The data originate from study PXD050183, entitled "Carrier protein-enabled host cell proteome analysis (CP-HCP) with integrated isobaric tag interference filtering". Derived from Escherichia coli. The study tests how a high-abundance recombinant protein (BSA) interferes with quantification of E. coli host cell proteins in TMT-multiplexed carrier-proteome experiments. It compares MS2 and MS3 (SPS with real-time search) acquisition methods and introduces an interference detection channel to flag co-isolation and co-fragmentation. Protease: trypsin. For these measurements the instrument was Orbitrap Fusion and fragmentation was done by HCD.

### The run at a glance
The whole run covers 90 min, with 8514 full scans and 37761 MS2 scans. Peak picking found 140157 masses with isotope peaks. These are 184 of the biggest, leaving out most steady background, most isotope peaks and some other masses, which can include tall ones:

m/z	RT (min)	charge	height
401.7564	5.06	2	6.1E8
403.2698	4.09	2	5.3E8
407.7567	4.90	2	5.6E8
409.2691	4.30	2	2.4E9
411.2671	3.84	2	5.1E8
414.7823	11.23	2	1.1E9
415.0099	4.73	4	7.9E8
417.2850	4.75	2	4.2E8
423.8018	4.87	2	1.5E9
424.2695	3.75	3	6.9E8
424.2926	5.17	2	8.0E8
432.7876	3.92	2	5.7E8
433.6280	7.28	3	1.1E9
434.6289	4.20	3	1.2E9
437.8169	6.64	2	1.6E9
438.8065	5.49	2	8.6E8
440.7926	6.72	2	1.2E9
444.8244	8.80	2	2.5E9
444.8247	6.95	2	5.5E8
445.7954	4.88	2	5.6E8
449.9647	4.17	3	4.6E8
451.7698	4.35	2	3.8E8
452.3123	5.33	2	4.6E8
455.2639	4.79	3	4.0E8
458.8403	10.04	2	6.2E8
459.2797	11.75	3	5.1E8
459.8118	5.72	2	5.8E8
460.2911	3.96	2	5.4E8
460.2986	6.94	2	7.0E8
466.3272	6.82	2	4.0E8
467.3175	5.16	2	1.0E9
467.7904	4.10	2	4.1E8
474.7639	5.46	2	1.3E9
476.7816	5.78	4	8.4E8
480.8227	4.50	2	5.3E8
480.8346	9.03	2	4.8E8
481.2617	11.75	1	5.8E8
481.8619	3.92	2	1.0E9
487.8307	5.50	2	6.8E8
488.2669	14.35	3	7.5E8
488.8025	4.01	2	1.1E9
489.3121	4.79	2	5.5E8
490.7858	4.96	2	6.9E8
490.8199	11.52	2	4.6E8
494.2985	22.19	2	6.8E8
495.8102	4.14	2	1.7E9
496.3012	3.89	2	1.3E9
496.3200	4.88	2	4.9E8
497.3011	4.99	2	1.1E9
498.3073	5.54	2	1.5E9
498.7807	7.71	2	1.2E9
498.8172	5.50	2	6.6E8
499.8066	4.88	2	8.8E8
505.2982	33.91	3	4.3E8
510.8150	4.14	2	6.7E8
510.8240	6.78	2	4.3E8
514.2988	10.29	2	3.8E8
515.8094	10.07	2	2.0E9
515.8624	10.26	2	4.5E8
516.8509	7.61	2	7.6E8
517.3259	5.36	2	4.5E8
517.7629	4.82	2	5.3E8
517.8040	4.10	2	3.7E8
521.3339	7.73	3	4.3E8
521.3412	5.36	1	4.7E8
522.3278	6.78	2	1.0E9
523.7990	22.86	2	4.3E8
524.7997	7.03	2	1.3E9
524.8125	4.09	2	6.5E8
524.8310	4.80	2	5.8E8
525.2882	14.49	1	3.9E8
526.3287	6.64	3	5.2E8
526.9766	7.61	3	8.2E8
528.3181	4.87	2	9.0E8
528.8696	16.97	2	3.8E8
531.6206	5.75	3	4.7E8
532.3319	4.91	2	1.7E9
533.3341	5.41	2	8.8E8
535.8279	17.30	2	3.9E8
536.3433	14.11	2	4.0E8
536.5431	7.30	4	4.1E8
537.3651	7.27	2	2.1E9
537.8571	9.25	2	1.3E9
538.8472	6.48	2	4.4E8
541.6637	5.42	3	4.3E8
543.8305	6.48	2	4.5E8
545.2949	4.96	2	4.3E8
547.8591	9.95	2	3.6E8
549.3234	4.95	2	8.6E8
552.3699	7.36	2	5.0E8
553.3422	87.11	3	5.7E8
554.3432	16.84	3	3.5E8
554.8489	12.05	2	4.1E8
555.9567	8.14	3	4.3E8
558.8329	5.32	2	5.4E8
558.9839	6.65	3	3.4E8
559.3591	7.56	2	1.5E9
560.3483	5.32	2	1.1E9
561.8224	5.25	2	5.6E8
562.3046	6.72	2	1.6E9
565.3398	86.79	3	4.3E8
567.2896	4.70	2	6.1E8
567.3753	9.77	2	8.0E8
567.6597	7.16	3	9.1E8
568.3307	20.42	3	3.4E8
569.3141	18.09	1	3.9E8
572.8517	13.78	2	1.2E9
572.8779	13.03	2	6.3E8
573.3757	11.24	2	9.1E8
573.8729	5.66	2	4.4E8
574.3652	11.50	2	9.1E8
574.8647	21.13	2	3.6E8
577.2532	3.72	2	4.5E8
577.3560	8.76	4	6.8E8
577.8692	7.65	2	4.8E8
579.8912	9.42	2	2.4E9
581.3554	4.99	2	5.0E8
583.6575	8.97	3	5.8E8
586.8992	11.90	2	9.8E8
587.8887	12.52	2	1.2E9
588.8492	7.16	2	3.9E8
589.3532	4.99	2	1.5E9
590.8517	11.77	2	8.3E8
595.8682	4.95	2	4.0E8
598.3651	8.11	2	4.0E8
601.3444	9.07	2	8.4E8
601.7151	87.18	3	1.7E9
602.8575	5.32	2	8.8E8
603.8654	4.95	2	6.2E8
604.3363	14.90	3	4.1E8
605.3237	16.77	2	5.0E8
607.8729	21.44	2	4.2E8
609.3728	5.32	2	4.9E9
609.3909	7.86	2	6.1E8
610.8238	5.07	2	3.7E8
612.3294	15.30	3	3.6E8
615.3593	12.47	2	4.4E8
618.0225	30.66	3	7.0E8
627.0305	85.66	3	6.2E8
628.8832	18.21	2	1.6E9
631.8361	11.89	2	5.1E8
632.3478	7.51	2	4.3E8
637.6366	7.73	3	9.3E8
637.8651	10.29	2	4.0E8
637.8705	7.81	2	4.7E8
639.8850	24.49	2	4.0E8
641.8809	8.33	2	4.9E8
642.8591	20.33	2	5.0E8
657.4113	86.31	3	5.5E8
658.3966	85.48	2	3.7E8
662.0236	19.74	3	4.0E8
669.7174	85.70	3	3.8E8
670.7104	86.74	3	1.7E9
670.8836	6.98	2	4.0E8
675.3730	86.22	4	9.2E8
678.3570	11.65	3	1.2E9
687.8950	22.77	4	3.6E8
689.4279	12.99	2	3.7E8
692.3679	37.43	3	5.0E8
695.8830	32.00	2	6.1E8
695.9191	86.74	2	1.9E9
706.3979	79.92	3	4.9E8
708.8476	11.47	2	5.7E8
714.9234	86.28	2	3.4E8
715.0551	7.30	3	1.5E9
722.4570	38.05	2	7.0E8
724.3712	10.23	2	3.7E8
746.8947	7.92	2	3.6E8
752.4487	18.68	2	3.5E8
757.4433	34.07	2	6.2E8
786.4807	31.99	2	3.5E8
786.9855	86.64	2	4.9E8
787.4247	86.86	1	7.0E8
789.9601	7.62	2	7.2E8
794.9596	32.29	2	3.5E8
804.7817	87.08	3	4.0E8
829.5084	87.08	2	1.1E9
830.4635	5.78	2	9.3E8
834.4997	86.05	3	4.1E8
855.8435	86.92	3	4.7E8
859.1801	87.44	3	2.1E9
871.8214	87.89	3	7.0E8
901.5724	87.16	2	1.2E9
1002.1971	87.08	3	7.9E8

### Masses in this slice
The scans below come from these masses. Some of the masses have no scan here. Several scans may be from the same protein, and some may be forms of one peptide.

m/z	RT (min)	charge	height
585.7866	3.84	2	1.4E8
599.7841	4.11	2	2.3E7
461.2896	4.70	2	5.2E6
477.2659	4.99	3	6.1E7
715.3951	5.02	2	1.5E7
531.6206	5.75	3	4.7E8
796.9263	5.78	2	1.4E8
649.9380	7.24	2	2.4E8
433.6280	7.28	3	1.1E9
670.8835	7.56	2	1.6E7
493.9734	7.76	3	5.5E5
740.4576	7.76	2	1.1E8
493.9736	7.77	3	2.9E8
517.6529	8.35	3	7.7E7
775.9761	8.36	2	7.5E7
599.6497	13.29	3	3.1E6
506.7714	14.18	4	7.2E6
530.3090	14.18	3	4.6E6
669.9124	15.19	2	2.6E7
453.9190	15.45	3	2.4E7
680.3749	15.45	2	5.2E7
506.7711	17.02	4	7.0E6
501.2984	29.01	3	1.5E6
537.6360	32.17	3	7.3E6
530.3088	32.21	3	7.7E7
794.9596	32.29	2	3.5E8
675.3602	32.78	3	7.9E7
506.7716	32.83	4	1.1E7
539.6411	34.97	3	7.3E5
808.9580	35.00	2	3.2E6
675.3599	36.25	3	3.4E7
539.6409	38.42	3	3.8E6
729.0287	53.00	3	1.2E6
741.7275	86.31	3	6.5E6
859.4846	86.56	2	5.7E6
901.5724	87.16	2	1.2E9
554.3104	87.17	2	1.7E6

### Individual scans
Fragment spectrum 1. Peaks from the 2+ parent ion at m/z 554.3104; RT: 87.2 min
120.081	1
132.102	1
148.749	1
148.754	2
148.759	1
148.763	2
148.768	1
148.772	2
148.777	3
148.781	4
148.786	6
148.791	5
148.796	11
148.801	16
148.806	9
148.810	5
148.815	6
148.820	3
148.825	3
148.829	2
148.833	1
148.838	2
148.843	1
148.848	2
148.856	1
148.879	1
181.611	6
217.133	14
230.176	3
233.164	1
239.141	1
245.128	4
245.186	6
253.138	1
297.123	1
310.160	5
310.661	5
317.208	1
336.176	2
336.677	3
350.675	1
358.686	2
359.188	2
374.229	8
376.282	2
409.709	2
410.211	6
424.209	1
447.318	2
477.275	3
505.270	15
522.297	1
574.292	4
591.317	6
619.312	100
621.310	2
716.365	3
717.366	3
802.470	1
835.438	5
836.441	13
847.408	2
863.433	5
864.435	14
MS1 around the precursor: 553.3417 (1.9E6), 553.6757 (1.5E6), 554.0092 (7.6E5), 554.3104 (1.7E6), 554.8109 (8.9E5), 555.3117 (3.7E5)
Fragment assignments:
  619.31 b4
  505.27 b3
  217.13 PF-CO internal
  374.23 b2
  591.32 a4
  245.19 y2
  863.43 b6
  835.44 a6
  245.13 PF internal
  717.37 y6-NH3
  477.28 a3
  716.37 b5
  317.21 b1
  120.08 immonium F
  132.10 y1
Best match: (tmt)-SGMNPFLL (confidence 0.99)

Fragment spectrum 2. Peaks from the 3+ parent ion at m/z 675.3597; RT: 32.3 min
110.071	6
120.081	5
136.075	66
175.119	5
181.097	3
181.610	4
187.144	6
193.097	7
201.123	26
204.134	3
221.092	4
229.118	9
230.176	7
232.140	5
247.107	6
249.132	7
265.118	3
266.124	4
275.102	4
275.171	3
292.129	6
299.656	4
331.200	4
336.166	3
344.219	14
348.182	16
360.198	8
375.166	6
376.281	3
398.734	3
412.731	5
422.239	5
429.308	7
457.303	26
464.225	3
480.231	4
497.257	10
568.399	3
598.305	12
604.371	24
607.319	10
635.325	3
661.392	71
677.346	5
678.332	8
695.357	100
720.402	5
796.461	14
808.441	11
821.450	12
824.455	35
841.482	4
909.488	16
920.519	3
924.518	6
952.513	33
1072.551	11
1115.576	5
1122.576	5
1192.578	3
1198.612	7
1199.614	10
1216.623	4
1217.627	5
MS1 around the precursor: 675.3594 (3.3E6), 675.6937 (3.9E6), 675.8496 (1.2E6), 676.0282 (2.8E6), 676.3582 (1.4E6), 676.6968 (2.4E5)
Fragment assignments:
  695.36 y6
  661.39 b4
  136.08 immonium Y
  824.46 b5
  952.51 b6
  348.18 y6(2+)
  909.49 y8
  598.31 y5
  1072.55 y9
  808.44 y7
  497.26 y4
  1199.61 b8-H2O isotope
  360.20 y3
  678.33 y6-NH3
  1198.61 b8-H2O
  249.13 y4(2+)
  193.10 GY-CO internal
  110.07 immonium H
  247.11 YT-H2O internal
  924.52 a6
  292.13 YQ internal
  1217.63 b8 isotope
  175.12 y1
  1115.58 b7
  120.08 immonium F
  677.35 y6-H2O
  232.14 y2
  1216.62 b8
  266.12 HQ internal
  299.66 y5(2+)
  221.09 GY internal
  480.23 y4-NH3
  464.23 PTHQ internal
  265.12 YT internal
  336.17 PTH internal
Best match: (tmt)-NIFGYQYTIPTHQGR (confidence 0.99)

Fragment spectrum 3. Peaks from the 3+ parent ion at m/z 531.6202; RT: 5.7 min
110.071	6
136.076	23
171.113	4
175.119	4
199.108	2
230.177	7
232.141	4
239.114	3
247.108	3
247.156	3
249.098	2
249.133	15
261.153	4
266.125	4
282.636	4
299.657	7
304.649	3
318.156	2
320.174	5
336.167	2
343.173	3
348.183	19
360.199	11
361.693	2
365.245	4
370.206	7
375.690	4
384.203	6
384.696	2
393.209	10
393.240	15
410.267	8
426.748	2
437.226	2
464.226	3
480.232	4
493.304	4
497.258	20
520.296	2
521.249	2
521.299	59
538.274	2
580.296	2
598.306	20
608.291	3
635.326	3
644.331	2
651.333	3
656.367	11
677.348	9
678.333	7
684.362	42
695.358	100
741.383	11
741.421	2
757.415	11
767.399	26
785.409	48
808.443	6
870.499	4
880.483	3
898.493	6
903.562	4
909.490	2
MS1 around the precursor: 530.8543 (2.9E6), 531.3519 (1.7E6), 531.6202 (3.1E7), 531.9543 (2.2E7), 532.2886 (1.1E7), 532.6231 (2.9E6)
Against scan 2, this peptide measures about 431.22 Da lighter. The peaks in common include scan 2's y4, y4(2+), y5, y5(2+), y6, y6(2+), y7 and y8. Moved by the same mass: that scan's b7 to 684.36 (b3 here), b8 to 785.41 (b4 here).
Fragment assignments:
  695.36 y6
  785.41 b4
  684.36 b3
  767.40 b4-H2O
  136.08 immonium Y
  598.31 y5
  497.26 y4
  348.18 y6(2+)
  249.13 y4(2+)
  360.20 y3
  656.37 a3
  677.35 y6-H2O
  299.66 y5(2+)
  678.33 y6-NH3
  898.49 b5
  808.44 y7
  110.07 immonium H
  232.14 y2
  266.13 HQ internal
  175.12 y1
  171.11 PT-CO internal
  480.23 y4-NH3
  870.50 a5
  880.48 b5-H2O
  464.23 PTHQ internal
  239.11 TH internal
  343.17 y3-NH3
  336.17 PTH internal
  909.49 y8
  318.16 PTH-H2O internal
  199.11 PT internal
  580.30 y5-H2O
  521.25 PTHQG internal
Best match: (tmt)-YQYTIPTHQGR (confidence 0.99)

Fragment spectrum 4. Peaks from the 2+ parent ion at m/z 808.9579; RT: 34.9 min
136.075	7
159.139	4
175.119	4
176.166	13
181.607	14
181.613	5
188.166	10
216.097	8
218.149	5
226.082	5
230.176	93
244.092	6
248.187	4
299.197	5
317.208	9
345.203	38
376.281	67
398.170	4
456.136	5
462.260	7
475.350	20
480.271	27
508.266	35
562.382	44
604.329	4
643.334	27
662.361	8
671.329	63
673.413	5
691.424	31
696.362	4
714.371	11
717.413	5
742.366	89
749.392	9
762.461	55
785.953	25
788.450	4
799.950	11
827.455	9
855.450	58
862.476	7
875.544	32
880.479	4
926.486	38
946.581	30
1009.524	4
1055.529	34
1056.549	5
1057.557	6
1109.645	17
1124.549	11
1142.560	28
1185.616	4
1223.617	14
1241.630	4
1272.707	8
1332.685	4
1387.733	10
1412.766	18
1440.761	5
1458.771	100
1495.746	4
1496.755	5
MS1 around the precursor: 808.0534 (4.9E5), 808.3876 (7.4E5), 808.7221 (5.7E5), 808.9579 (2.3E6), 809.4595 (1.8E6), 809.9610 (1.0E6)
Fragment assignments:
  742.37 b4
  376.28 y1
  671.33 b3
  855.45 b5
  762.46 y5
  562.38 y3
  926.49 b6
  345.20 b1
  508.27 b2
  1055.53 b7
  875.54 y6
  691.42 y4
  946.58 y7
  1142.56 b8
  643.33 a3
  480.27 a2
  475.35 y2
  1109.65 y8
  1223.62 b9-H2O
  1124.55 b8-H2O
  714.37 a4
  799.95 precursor-H2O(2+)
  317.21 a1
  827.46 a5
  1272.71 y9
  136.08 immonium Y
  673.41 y4-H2O
  1241.63 b9
Best match: (tmt)-S(fo)YYALAESVK(tmt) (confidence 0.90)

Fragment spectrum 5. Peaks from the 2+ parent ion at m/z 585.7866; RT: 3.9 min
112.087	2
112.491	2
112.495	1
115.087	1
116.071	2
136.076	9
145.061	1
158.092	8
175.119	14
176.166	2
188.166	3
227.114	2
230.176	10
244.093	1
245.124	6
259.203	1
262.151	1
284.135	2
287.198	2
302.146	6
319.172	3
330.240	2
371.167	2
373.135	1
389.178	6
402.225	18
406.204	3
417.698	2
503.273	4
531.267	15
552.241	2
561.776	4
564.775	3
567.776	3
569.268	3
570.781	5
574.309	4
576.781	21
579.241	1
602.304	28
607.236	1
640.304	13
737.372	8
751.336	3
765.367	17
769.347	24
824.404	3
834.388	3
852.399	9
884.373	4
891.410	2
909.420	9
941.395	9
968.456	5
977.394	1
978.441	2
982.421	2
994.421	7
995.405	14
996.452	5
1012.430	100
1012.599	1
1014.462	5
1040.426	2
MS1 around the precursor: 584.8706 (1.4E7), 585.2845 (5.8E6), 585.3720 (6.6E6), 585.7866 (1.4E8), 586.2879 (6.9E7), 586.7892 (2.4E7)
Fragment assignments:
  602.30 b4
  769.35 y7
  576.78 precursor-H2O(2+)
  765.37 b5
  175.12 y1
  640.30 y6
  852.40 b6
  909.42 b7
  136.08 immonium Y
  158.09 y1-NH3
  302.15 y3-NH3
  245.12 y2-NH3
  389.18 y4-NH3
  968.46 a8
  996.45 b8
  884.37 y8
  824.40 a6
  406.20 y4
  569.27 y5
  751.34 y7-H2O
  319.17 y3
  834.39 b6-H2O
  552.24 y5-NH3
  891.41 b7-H2O
  112.09 immonium R-NH3
  978.44 b8-H2O
  262.15 y2
  145.06 SG internal
Best match: (tmt)-GDEAYSGSR (confidence 0.99)

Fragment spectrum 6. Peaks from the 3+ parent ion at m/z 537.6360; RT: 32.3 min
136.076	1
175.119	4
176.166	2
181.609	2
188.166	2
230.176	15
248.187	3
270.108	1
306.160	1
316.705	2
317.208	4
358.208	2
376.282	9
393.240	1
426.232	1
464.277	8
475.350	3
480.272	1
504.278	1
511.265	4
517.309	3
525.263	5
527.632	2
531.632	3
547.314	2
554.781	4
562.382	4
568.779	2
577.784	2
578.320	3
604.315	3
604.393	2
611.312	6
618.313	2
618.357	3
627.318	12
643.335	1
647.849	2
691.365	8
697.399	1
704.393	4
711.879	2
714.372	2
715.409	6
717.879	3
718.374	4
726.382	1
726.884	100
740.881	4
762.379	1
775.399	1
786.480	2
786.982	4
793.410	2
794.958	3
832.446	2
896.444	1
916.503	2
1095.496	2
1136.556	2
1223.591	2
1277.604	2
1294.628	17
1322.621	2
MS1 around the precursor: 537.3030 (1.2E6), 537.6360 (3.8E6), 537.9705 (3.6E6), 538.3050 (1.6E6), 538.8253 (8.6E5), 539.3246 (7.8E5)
Fragment assignments:
  376.28 y1
  562.38 y3
  317.21 b1
  531.63 precursor-H2O(3+)
  475.35 y2
  647.85 y9(2+)
  1136.56 b8
  714.37 b4
  480.27 b2
  643.34 b3
  136.08 immonium Y
Best match: (tmt)-SYYALAESVK(tmt), carrying a sodium ion in place of a proton (+21.982 Da) at an undetermined site (confidence 0.40)

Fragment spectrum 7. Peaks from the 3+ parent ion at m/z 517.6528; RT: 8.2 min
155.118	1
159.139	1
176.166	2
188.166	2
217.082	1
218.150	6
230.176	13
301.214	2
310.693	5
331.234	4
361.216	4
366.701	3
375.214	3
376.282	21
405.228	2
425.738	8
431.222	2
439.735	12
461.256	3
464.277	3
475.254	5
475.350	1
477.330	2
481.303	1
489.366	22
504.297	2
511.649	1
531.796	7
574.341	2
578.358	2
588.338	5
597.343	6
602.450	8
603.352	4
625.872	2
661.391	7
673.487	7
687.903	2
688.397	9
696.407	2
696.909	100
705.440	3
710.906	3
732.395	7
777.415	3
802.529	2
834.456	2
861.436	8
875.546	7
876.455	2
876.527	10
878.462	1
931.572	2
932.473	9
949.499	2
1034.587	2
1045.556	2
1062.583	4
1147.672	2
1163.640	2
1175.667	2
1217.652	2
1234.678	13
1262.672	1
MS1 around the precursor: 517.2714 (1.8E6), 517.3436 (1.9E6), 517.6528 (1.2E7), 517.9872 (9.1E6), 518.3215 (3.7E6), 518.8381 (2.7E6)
Fragment assignments:
  489.37 y2
  376.28 y1
  439.74 b5(2+)
  932.47 b6-NH3
  602.45 y3
  861.44 b5-NH3
  673.49 y4
  732.40 b4-NH3
  531.80 b7(2+)
  475.25 b6(2+)
  310.69 b3(2+)
  588.34 b8(2+)
  603.35 b3-NH3
  1062.58 b7
  375.21 b4(2+)
  464.28 b2
  366.70 b4-NH3(2+)
  301.21 b1
  1045.56 b7-NH3
  802.53 y5
  1175.67 b8
  1034.59 a7
  931.57 y6
  949.50 b6
  625.87 y8(2+)
  431.22 b5-NH3(2+)
  1147.67 a8
  878.46 b5
  511.65 precursor-H2O(3+)
Best match: (tmt)-AYREEAIIK(tmt) (confidence 0.99)

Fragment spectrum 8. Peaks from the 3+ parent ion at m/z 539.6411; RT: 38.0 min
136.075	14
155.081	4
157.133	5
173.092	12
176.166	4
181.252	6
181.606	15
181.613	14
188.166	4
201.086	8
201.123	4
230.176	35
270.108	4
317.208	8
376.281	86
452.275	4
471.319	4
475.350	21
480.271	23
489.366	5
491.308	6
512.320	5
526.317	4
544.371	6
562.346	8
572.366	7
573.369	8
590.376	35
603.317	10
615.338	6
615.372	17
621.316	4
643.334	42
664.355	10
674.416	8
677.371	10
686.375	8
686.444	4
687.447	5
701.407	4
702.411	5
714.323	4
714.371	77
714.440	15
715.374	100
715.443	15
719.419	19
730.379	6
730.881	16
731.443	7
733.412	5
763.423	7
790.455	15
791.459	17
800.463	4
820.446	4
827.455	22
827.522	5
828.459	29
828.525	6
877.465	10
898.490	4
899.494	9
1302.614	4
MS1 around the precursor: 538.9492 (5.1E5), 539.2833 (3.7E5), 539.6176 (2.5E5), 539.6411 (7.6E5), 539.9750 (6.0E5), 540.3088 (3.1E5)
Fragment assignments:
  376.28 y1
  714.37 b4
  643.33 b3
  590.38 y3
  480.27 b2
  827.46 b5
  475.35 y2
  719.42 y4
  790.46 y5
  136.08 immonium Y
  686.38 a4
  317.21 b1
  572.37 y3-H2O
  615.34 a3
  452.28 y6(2+)
  701.41 y4-H2O
  898.49 b6
Best match: (tmt)-SYYALAES(fo)VK(tmt) (confidence 0.90)

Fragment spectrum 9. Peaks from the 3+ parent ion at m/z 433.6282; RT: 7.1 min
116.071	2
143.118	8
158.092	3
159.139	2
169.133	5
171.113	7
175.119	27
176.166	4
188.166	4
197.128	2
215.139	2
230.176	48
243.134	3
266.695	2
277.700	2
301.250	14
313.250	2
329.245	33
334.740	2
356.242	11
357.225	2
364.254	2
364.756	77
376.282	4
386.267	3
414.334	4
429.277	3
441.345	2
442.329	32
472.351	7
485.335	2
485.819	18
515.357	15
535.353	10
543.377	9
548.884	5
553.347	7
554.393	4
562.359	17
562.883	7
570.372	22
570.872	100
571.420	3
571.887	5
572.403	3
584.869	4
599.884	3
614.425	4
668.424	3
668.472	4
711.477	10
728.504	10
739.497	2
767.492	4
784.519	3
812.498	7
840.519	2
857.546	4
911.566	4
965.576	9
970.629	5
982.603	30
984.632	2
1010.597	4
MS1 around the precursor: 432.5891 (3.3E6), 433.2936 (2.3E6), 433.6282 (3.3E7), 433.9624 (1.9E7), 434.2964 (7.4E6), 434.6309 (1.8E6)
Fragment assignments:
  364.76 y4(2+)
  329.25 b1
  442.33 b2
  175.12 y1
  485.82 y6(2+)
  515.36 y2-NH3
  301.25 a1
  356.24 y4-NH3(2+)
  728.50 y4
  711.48 y4-NH3
  543.38 a3
  562.88 b6(2+)
  169.13 PV-CO internal
  970.63 y6
  614.43 y3-NH3
  554.39 PVK(tmt) internal
  414.33 a2
  857.55 y5
  767.49 b5
  158.09 y1-NH3
  429.28 y5(2+)
  668.42 b4
  243.13 IE internal
  266.70 y2(2+)
  739.50 a5
  840.52 y5-NH3
  197.13 PV internal
  215.14 IE-CO internal
Best match: (tmt)-VIEPVK(tmt)R (confidence 0.99)

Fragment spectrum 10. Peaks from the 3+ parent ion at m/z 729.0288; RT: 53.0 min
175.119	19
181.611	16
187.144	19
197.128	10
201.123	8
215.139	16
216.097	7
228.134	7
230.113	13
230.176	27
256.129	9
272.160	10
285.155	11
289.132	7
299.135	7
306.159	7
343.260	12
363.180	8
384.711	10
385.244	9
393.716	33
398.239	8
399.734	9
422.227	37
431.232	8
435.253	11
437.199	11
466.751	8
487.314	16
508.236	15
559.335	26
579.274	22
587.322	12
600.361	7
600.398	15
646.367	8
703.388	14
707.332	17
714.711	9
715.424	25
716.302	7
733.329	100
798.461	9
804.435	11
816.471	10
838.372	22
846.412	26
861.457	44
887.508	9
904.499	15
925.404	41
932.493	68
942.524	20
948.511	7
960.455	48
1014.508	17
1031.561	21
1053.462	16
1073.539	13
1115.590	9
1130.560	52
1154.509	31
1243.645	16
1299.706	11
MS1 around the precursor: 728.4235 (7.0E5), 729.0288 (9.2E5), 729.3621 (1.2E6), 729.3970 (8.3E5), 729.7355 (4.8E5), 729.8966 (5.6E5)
Fragment assignments:
  733.33 y14-NH3(2+)
  932.49 b8
  861.46 b7
  925.40 y8
  1154.51 y10
  579.27 y5
  838.37 y7
  1031.56 b9
  175.12 y1
  707.33 y6
  1243.65 b11-NH3
  1053.46 y9
  904.50 a8
  508.24 y4
  703.39 b5
  230.11 TQ internal
  804.44 b6
  437.20 y3
  272.16 AVT internal
  201.12 VT internal
  646.37 b4
  228.13 GAV internal
  306.16 y2
  216.10 QS internal
  289.13 y2-NH3
Best match: (tmt)-LTDSGTGAVTQSMQAAMMR (confidence 0.99)

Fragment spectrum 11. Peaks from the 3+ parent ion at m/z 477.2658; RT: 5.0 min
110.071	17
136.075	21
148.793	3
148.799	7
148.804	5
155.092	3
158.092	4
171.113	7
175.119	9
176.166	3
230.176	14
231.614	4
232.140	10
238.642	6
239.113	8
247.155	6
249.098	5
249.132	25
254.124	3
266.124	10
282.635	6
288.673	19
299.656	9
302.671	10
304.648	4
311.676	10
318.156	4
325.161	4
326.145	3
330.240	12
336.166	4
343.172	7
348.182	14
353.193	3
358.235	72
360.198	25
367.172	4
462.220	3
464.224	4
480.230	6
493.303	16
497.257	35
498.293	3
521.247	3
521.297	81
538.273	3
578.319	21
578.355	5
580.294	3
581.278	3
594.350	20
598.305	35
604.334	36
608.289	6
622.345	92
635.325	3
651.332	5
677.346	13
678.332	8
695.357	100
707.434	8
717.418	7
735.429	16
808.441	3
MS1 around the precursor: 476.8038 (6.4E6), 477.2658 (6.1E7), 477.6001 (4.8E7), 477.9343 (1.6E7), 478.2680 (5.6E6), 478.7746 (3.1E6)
Relative to scan 3, this peptide measures about 163.06 Da lighter. Recurring here: that scan's y3, y4, y4(2+), y5, y5(2+), y6, y6(2+) and y7. Shifted by that mass: that scan's b4 to 622.35 (b3 here), b5 to 735.43 (b4 here).
Fragment assignments:
  695.36 y6
  622.35 b3
  604.33 b3-H2O
  497.26 y4
  598.31 y5
  249.13 y4(2+)
  360.20 y3
  136.08 immonium Y
  110.07 immonium H
  735.43 b4
  348.18 y6(2+)
  677.35 y6-H2O
  266.12 HQ internal
  232.14 y2
  175.12 y1
  299.66 y5(2+)
  678.33 y6-NH3
  239.11 TH internal
  343.17 y3-NH3
  717.42 b4-H2O
  480.23 y4-NH3
  464.22 PTHQ internal
  318.16 PTH-H2O internal
  336.17 PTH internal
  158.09 y1-NH3
  367.17 THQ internal
  580.29 y5-H2O
  581.28 y5-NH3
  521.25 PTHQG internal
  808.44 y7
Best match: (tmt)-QYTIPTHQGR (confidence 0.99)

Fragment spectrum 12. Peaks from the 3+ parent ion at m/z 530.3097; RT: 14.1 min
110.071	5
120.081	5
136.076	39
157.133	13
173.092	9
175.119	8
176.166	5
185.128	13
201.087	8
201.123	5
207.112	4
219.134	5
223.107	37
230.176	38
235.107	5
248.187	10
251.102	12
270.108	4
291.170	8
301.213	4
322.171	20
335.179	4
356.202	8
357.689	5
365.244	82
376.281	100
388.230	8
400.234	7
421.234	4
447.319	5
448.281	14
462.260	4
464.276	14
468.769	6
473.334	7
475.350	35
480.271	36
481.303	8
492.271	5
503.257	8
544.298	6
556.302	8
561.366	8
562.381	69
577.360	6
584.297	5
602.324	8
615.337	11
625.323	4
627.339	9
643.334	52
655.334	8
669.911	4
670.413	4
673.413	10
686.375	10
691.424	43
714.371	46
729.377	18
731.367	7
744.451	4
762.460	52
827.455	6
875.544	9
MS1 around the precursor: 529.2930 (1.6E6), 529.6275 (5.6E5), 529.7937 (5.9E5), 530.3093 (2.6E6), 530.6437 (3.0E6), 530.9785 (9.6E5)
Compared with scan 4, the neutral mass is about 27.99 Da lighter. The peaks in common include that scan's y1, y2, y3, y4, y5 and y6. Moved by the same mass: scan 4's b2 to 480.27, b3 to 643.33, b4 to 714.37, b5 to 827.46.
Fragment assignments:
  376.28 y1
  562.38 y3
  762.46 y5
  643.33 b3
  714.37 b4
  691.42 y4
  136.08 immonium Y
  480.27 b2
  475.35 y2
  185.13 AL internal
  157.13 AL-CO internal
  615.34 a3
  686.38 a4
  673.41 y4-H2O
  173.09 AE-CO internal
  875.54 y6
  201.09 AE internal
  827.46 b5
  235.11 YA internal
  744.45 y5-H2O
  462.26 b2-H2O
  207.11 YA-CO internal
  625.32 b3-H2O
Best match: (tmt)-SYYALAESVK(tmt) (confidence 0.99)

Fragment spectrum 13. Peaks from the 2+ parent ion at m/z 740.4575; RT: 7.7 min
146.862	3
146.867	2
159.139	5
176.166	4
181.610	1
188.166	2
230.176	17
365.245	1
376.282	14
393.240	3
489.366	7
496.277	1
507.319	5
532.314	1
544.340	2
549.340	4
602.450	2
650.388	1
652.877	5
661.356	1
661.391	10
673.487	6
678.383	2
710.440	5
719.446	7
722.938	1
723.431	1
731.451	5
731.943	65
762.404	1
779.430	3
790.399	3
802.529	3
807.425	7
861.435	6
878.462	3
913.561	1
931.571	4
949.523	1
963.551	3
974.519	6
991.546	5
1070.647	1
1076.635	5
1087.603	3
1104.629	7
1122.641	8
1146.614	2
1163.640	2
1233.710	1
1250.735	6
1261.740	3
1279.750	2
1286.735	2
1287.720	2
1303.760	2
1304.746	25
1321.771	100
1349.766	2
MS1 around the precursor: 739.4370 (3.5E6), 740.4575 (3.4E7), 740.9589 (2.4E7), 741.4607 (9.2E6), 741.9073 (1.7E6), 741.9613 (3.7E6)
Compared with scan 7, this peptide measures about 71.04 Da lighter. Shared peaks include that scan's y1, y2, y3, y4, y5 and y6. Moved by the same mass, divided by the ion's charge: that scan's b2 to 393.24 (b1 here), b5 to 807.43 (b4 here), b6 to 878.46 (b5 here), b7 to 991.55 (b6 here), b7(2+) to 496.28 (b6(2+) here).
Fragment assignments:
  731.94 precursor-NH3(2+)
  376.28 y1
  1104.63 b7
  489.37 y2
  807.43 b4
  974.52 b6-NH3
  861.44 b5-NH3
  673.49 y4
  1076.64 a7
  991.55 b6
  731.45 precursor-H2O(2+)
  931.57 y6
  549.34 b2
  790.40 b4-NH3
  963.55 a6
  1087.60 b7-NH3
  779.43 a4
  802.53 y5
  393.24 b1
  878.46 b5
  602.45 y3
  678.38 b3
  544.34 y7(2+)
  650.39 a3
  365.25 a1
  496.28 b6(2+)
  661.36 b3-NH3
  532.31 b2-NH3
  1070.65 y7-NH3
  913.56 y6-H2O
Best match: (tmt)-YREEAIIK(tmt) (confidence 0.99)

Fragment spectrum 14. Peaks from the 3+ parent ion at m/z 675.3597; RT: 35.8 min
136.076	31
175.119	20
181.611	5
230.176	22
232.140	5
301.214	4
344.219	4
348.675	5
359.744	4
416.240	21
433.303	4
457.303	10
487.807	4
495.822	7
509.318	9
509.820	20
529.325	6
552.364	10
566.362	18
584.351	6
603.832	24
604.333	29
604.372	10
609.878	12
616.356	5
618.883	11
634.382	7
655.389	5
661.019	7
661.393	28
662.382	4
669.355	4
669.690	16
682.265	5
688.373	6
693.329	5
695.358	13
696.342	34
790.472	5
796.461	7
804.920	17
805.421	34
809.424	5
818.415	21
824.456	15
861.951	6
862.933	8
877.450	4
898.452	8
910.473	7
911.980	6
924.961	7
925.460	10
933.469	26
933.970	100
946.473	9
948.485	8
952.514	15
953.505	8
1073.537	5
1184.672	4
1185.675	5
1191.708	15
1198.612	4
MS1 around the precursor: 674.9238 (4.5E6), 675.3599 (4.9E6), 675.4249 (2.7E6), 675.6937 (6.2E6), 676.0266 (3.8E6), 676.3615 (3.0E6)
The same precursor as scan 2, but 4 min later. The peaks in common include scan 2's b4, b5, b6, y1, y2 and y6.
Fragment assignments:
  136.08 immonium Y
  661.39 b4
  175.12 y1
  669.69 precursor-NH3(3+)
  824.46 b5
  952.51 b6
  695.36 y6
  925.46 b14(2+)
  604.37 b3
  457.30 b2
  796.46 a5
  232.14 y2
  1198.61 b8-H2O
  669.36 precursor-H2O(3+)
  344.22 b1
Best match: (tmt)-NIFGYQYTIPTHQGR (confidence 0.99)

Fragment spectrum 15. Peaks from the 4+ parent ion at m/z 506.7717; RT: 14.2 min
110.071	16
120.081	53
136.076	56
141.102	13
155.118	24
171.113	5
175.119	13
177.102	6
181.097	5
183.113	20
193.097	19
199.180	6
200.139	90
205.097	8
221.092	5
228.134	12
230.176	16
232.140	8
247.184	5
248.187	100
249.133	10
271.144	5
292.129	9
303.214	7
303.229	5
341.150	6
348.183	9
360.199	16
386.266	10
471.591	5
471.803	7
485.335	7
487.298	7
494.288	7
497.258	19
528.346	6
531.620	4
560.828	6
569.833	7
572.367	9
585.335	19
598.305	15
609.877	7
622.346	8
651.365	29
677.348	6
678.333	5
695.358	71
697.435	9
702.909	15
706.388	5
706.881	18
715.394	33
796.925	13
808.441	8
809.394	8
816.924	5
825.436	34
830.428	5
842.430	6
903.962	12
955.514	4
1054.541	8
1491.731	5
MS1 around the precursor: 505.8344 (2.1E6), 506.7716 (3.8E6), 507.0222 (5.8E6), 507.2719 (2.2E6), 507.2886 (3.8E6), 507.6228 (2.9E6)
The same neutral mass as scan 2, in a different charge state, but 18 min earlier. The peaks in common include that scan's y2, y3, y4, y4(2+), y5, y6, y6(2+) and y7.
Fragment assignments:
  695.36 y6
  136.08 immonium Y
  120.08 immonium F
  497.26 y4
  360.20 y3
  110.07 immonium H
  598.31 y5
  175.12 y1
  249.13 y4(2+)
  348.18 y6(2+)
  808.44 y7
  1054.54 y9-H2O
  232.14 y2
  677.35 y6-H2O
  678.33 y6-NH3
Best match: (tmt)-NIFGYQYTIPTHQGR (confidence 0.99)

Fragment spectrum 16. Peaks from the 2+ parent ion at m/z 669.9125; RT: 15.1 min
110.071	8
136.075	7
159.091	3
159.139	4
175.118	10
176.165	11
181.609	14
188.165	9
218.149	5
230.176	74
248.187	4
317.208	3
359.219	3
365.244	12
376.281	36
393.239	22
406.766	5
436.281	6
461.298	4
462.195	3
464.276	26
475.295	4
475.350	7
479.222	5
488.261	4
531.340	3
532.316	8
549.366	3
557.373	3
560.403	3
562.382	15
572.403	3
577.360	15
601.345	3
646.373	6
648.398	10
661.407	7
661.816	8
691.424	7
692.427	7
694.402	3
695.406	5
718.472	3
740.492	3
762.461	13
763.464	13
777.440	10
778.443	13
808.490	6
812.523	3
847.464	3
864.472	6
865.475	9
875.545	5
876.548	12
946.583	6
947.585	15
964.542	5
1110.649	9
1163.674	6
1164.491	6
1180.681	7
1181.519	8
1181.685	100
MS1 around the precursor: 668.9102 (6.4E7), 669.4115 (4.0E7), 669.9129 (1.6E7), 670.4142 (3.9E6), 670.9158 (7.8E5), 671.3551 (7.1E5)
Relative to scan 12, the neutral mass is about 250.10 Da lighter. The peaks in common include that scan's y1, y2, y3, y4, y5 and y6. Moved by the same mass: that scan's b3 to 393.24 (b1 here), b4 to 464.28 (b2 here), b5 to 577.36 (b3 here).
Fragment assignments:
  376.28 y1
  464.28 b2
  393.24 b1
  577.36 b3
  562.38 y3
  762.46 y5
  365.24 a1
  648.40 b4
  777.44 b5
  475.35 y2
  661.41 precursor-NH3(2+)
  136.08 immonium Y
  691.42 y4
  864.47 b6
  946.58 y7
  436.28 a2
  875.55 y6
  549.37 a3
Best match: (tmt)-YALAESVK(tmt) (confidence 0.99)

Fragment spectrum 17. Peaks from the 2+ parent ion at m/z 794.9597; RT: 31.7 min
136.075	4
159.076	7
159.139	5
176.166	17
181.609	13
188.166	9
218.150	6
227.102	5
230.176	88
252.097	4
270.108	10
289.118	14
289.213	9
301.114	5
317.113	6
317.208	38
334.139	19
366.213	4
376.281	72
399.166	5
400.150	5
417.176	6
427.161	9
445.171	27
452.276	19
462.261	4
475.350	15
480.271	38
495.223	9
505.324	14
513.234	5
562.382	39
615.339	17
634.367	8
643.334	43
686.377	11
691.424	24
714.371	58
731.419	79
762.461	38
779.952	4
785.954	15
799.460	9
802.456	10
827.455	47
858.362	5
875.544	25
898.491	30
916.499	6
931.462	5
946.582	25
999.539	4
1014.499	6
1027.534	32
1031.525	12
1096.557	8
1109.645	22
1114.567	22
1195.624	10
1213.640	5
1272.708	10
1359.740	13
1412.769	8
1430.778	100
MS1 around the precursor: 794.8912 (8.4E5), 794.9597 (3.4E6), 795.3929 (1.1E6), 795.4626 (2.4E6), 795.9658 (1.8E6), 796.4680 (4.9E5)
Same neutral mass as scan 12, at another charge, but 18 min later. Recurring here: scan 12's b4, b5, y1, y2, y3, y4, y5 and y6.
Fragment assignments:
  376.28 y1
  714.37 b4
  827.46 b5
  643.33 b3
  562.38 y3
  480.27 b2
  317.21 b1
  762.46 y5
  1027.53 b7
  898.49 b6
  875.54 y6
  946.58 y7
  691.42 y4
  1114.57 b8
  1109.65 y8
  452.28 a2
  615.34 a3
  785.95 precursor-H2O(2+)
  475.35 y2
  686.38 a4
  1272.71 y9
  1195.62 b9-H2O
  289.21 a1
  799.46 a5
  1096.56 b8-H2O
  1213.64 b9
  136.08 immonium Y
  462.26 b2-H2O
  999.54 a7
Best match: (tmt)-SYYALAESVK(tmt) (confidence 0.99)

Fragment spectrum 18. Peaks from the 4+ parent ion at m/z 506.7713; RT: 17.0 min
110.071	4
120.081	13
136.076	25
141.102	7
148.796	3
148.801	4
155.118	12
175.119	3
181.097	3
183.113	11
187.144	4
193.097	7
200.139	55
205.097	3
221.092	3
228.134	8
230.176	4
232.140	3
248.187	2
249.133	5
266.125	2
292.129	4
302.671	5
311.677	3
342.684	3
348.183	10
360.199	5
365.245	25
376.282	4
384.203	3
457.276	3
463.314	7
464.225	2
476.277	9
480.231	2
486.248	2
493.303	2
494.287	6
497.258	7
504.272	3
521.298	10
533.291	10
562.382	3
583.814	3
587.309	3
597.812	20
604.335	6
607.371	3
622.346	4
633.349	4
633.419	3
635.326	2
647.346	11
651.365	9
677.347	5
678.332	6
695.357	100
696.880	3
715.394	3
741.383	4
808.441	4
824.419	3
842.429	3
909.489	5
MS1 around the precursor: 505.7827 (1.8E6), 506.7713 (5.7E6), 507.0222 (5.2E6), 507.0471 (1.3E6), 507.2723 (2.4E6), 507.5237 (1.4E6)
The same neutral mass as scan 2, at another charge, but 15 min earlier. Recurring here: that scan's y2, y3, y4, y4(2+), y6, y6(2+), y7 and y8.
Fragment assignments:
  695.36 y6
  136.08 immonium Y
  120.08 immonium F
  348.18 y6(2+)
  497.26 y4
  678.33 y6-NH3
  677.35 y6-H2O
  249.13 y4(2+)
  360.20 y3
  909.49 y8
  808.44 y7
  110.07 immonium H
  175.12 y1
  824.42 b12-NH3(2+)
  232.14 y2
  464.23 PTHQ internal
  480.23 y4-NH3
Best match: (tmt)-NIFGYQYTIPTHQGR (confidence 0.99)

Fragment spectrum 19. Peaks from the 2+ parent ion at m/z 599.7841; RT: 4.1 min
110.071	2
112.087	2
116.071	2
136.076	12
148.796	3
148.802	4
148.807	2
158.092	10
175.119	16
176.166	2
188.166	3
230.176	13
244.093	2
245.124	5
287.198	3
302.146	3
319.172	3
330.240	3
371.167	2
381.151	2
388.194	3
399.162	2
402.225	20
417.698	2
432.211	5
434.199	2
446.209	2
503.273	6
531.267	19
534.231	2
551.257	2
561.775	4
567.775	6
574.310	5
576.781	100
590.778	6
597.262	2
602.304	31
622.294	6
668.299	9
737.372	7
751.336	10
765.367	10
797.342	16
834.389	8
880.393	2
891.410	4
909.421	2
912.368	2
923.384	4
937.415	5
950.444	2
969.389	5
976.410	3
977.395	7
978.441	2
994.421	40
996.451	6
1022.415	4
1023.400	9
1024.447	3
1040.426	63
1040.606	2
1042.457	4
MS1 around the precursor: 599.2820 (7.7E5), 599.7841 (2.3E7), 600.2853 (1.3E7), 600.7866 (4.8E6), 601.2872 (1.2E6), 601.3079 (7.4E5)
Relative to scan 5, this peptide measures about 27.99 Da heavier. Shared peaks include that scan's b4, b5, y1 and y3. Shifted by that mass: scan 5's b6 to 880.39, b7 to 937.42, b8 to 1024.45, y4 to 434.20, y5 to 597.26.
Fragment assignments:
  602.30 b4
  402.23 b2
  531.27 b3
  175.12 y1
  797.34 y7
  136.08 immonium Y
  765.37 b5
  158.09 y1-NH3
  668.30 y6
  737.37 a5
  590.78 precursor-H2O(2+)
  503.27 a3
  996.45 a8
  937.42 b7
  245.12 y2-NH3
  302.15 y3-NH3
  1024.45 b8
  319.17 y3
  880.39 b6
  912.37 y8
  112.09 immonium R-NH3
  597.26 y5
  434.20 y4
  909.42 a7
Best match: (tmt)-GDEAYS(fo)GSR (confidence 0.90)

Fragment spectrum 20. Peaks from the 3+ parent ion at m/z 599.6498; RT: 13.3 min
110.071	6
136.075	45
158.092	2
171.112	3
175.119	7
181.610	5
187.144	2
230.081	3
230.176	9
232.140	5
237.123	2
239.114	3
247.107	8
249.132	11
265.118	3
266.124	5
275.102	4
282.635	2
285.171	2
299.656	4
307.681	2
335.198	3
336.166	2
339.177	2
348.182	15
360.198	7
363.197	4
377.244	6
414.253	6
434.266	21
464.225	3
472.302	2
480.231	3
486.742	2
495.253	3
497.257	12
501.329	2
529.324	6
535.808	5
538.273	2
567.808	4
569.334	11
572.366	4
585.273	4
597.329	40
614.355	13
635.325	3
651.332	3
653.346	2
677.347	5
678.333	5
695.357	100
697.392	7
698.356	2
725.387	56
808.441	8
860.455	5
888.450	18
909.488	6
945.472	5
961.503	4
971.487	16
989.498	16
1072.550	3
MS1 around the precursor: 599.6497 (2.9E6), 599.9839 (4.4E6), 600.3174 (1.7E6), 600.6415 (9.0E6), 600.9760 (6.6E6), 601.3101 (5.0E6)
Compared with scan 3, this peptide measures about 204.09 Da heavier. Recurring here: scan 3's y3, y4, y4(2+), y5(2+), y6, y6(2+), y7 and y8. Moved by the same mass: scan 3's b3 to 888.45 (b5 here), b4 to 989.50 (b6 here).
Fragment assignments:
  695.36 y6
  725.39 b4
  136.08 immonium Y
  888.45 b5
  989.50 b6
  971.49 b6-H2O
  348.18 y6(2+)
  497.26 y4
  249.13 y4(2+)
  247.11 YT-H2O internal
  808.44 y7
  175.12 y1
  360.20 y3
  909.49 y8
  110.07 immonium H
  860.46 a5
  677.35 y6-H2O
  678.33 y6-NH3
  232.14 y2
  266.12 HQ internal
  299.66 y5(2+)
  961.50 a6
  265.12 YT internal
  480.23 y4-NH3
  464.23 PTHQ internal
  239.11 TH internal
  1072.55 y9
  336.17 PTH internal
  237.12 YT-CO internal
  339.18 y6-H2O(2+)
  158.09 y1-NH3
Best match: (tmt)-FGYQYTIPTHQGR (confidence 0.99)

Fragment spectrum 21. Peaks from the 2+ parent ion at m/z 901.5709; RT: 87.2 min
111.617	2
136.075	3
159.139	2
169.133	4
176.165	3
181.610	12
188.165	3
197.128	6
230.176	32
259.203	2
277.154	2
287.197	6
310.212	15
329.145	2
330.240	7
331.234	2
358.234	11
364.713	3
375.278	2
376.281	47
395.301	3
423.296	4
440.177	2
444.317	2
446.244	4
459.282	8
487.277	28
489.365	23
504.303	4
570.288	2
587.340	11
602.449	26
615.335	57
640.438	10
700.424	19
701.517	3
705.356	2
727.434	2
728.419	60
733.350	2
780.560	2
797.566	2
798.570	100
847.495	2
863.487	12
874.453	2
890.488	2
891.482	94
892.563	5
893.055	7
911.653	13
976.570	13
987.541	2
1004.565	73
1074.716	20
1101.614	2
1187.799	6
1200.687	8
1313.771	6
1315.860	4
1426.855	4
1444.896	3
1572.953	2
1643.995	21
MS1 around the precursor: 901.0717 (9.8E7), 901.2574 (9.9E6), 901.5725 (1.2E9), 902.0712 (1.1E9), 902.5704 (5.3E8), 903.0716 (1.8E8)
Fragment assignments:
  798.57 y5
  891.48 b6
  1004.57 b7
  728.42 b5
  615.34 b4
  376.28 y1
  487.28 b3
  602.45 y3
  489.37 y2
  1074.72 y7
  700.42 a5
  310.21 IPV internal
  911.65 y6
  976.57 a7
  863.49 a6
  358.23 b2
  587.34 a4
  459.28 a3
  1200.69 b9
  893.06 precursor-NH3(2+)
  330.24 a2
  1187.80 y8
  197.13 PV internal
  1313.77 b10
  892.56 precursor-H2O(2+)
  1426.86 b11
  1315.86 y9
  423.30 IPVL internal
  169.13 PV-CO internal
  136.08 immonium Y
  701.52 y4
  1444.90 y10
  874.45 b6-NH3
  277.15 IY internal
  1101.61 b8
  987.54 b7-NH3
  329.15 AEQ internal
Best match: (tmt)-GAEQIYIPVLIK(tmt) (confidence 0.99)

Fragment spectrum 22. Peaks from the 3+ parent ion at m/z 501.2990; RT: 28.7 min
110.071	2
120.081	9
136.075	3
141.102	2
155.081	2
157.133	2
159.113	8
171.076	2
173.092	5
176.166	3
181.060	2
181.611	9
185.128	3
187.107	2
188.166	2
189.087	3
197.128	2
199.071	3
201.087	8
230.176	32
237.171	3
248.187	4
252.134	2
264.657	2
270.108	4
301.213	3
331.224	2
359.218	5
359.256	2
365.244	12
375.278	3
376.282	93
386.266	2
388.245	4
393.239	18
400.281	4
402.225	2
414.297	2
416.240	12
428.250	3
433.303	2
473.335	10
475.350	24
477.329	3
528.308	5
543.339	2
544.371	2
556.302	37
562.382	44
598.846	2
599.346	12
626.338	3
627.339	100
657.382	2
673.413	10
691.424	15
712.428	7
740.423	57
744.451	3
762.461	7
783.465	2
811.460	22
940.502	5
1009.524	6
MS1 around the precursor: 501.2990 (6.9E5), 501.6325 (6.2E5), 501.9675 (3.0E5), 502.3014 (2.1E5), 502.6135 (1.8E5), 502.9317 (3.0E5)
Against scan 17, the neutral mass is about 87.03 Da lighter. The peaks in common include scan 17's y1, y2, y3, y4 and y5. Shifted by that mass: scan 17's b2 to 393.24 (b1 here), b3 to 556.30 (b2 here), b4 to 627.34 (b3 here), b5 to 740.42 (b4 here), b6 to 811.46 (b5 here).
Fragment assignments:
  627.34 b3
  376.28 y1
  740.42 b4
  562.38 y3
  556.30 b2
  475.35 y2
  811.46 b5
  393.24 b1
  691.42 y4
  365.24 a1
  599.35 a3
  673.41 y4-H2O
  159.11 SV-CO internal
  201.09 AE internal
  712.43 a4
  762.46 y5
  1009.52 b7-H2O
  528.31 a2
  940.50 b6
  173.09 AE-CO internal
  136.08 immonium Y
  744.45 y5-H2O
  185.13 AL internal
  544.37 y3-H2O
  157.13 AL-CO internal
  359.26 y1-NH3
  187.11 SV internal
  783.47 a5
Best match: (tmt)-YYALAESVK(tmt) (confidence 0.99)

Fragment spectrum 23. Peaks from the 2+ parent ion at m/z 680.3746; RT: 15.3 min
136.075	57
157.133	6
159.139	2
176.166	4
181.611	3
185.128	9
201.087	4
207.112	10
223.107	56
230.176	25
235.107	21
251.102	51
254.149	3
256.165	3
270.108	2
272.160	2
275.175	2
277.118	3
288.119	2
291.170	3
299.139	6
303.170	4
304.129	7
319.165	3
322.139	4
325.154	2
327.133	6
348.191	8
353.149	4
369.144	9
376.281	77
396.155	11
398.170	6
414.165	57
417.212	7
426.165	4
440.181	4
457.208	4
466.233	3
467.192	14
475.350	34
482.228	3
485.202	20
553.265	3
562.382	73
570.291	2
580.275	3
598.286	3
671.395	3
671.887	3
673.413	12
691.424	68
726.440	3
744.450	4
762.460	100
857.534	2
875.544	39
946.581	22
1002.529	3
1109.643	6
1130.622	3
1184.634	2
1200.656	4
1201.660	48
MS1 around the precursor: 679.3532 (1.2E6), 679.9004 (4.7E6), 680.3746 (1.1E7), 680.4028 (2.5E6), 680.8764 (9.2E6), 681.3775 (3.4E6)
Relative to scan 17, the neutral mass is about 229.17 Da lighter. Shared peaks include that scan's y1, y2, y3, y4, y5, y6, y7 and y8. Shifted by that mass: scan 17's b2 to 251.10, b3 to 414.17, b4 to 485.20, b5 to 598.29.
Fragment assignments:
  762.46 y5
  376.28 y1
  562.38 y3
  691.42 y4
  136.08 immonium Y
  414.17 b3
  223.11 a2
  251.10 b2
  875.54 y6
  475.35 y2
  946.58 y7
  235.11 YA internal
  485.20 b4
  467.19 b4-H2O
  673.41 y4-H2O
  396.16 b3-H2O
  207.11 YA-CO internal
  185.13 AL internal
  348.19 YAL internal
  398.17 YYA internal
  327.13 YY internal
  299.14 YY-CO internal
  1109.64 y8
  157.13 AL-CO internal
  457.21 a4
  744.45 y5-H2O
  201.09 AE internal
  256.17 ALA internal
  580.28 b5-H2O
  598.29 b5
  570.29 a5
  270.11 AES-H2O internal
  857.53 y6-H2O
  288.12 AES internal
Best match: SYYALAESVK(tmt) (confidence 0.99)

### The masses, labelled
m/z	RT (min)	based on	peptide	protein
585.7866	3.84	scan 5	(tmt)-GDEAYSGSR	tnaA
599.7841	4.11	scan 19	(tmt)-GDEAYS(fo)GSR	tnaA
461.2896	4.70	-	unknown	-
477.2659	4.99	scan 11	(tmt)-QYTIPTHQGR	tnaA
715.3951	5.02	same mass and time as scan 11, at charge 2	(tmt)-QYTIPTHQGR	tnaA
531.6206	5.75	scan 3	(tmt)-YQYTIPTHQGR	tnaA
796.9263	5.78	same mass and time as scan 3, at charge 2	(tmt)-YQYTIPTHQGR	tnaA
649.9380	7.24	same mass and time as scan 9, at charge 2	(tmt)-VIEPVK(tmt)R	tnaA
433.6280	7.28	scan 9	(tmt)-VIEPVK(tmt)R	tnaA
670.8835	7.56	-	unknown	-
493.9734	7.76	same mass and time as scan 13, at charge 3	(tmt)-YREEAIIK(tmt)	tnaA
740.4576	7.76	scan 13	(tmt)-YREEAIIK(tmt)	tnaA
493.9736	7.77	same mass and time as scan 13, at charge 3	(tmt)-YREEAIIK(tmt)	tnaA
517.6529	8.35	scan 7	(tmt)-AYREEAIIK(tmt)	tnaA
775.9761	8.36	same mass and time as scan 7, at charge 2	(tmt)-AYREEAIIK(tmt)	tnaA
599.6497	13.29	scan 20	(tmt)-FGYQYTIPTHQGR	tnaA
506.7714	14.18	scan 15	(tmt)-NIFGYQYTIPTHQGR	tnaA
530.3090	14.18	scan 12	(tmt)-SYYALAESVK(tmt)	tnaA
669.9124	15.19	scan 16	(tmt)-YALAESVK(tmt)	tnaA
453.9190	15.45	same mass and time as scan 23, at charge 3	SYYALAESVK(tmt)	tnaA
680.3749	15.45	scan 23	SYYALAESVK(tmt)	tnaA
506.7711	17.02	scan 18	(tmt)-NIFGYQYTIPTHQGR	tnaA
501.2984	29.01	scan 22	(tmt)-YYALAESVK(tmt)	tnaA
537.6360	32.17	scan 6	(tmt)-SYYALAESVK(tmt) plus a sodium ion in place of a proton (+21.982 Da), site not determined (only a guess)	tnaA, if the peptide is right
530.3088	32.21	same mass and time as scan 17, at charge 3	(tmt)-SYYALAESVK(tmt)	tnaA
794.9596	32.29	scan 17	(tmt)-SYYALAESVK(tmt)	tnaA
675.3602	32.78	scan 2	(tmt)-NIFGYQYTIPTHQGR	tnaA
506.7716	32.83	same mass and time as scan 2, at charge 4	(tmt)-NIFGYQYTIPTHQGR	tnaA
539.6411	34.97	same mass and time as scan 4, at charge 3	(tmt)-S(fo)YYALAESVK(tmt)	tnaA
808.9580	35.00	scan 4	(tmt)-S(fo)YYALAESVK(tmt)	tnaA
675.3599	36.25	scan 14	(tmt)-NIFGYQYTIPTHQGR	tnaA
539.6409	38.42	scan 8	(tmt)-SYYALAES(fo)VK(tmt)	tnaA
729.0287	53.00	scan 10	(tmt)-LTDSGTGAVTQSMQAAMMR	tnaA
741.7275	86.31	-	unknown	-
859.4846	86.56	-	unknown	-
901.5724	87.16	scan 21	(tmt)-GAEQIYIPVLIK(tmt)	tnaA
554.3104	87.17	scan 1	(tmt)-SGMNPFLL	tnaA

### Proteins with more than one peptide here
- Scans 1, 2, 3, 4, 5, 7, 8, 9, 10, 11, 12, 13, 14, 15, 16, 17, 18, 19, 20, 21, 22 and 23: 14 peptides of Tryptophanase (tnaA, P0A853). These scans cover residues 15-21, 25-41 and 51-115 of its 471 residues. Scan 6 may belong here too.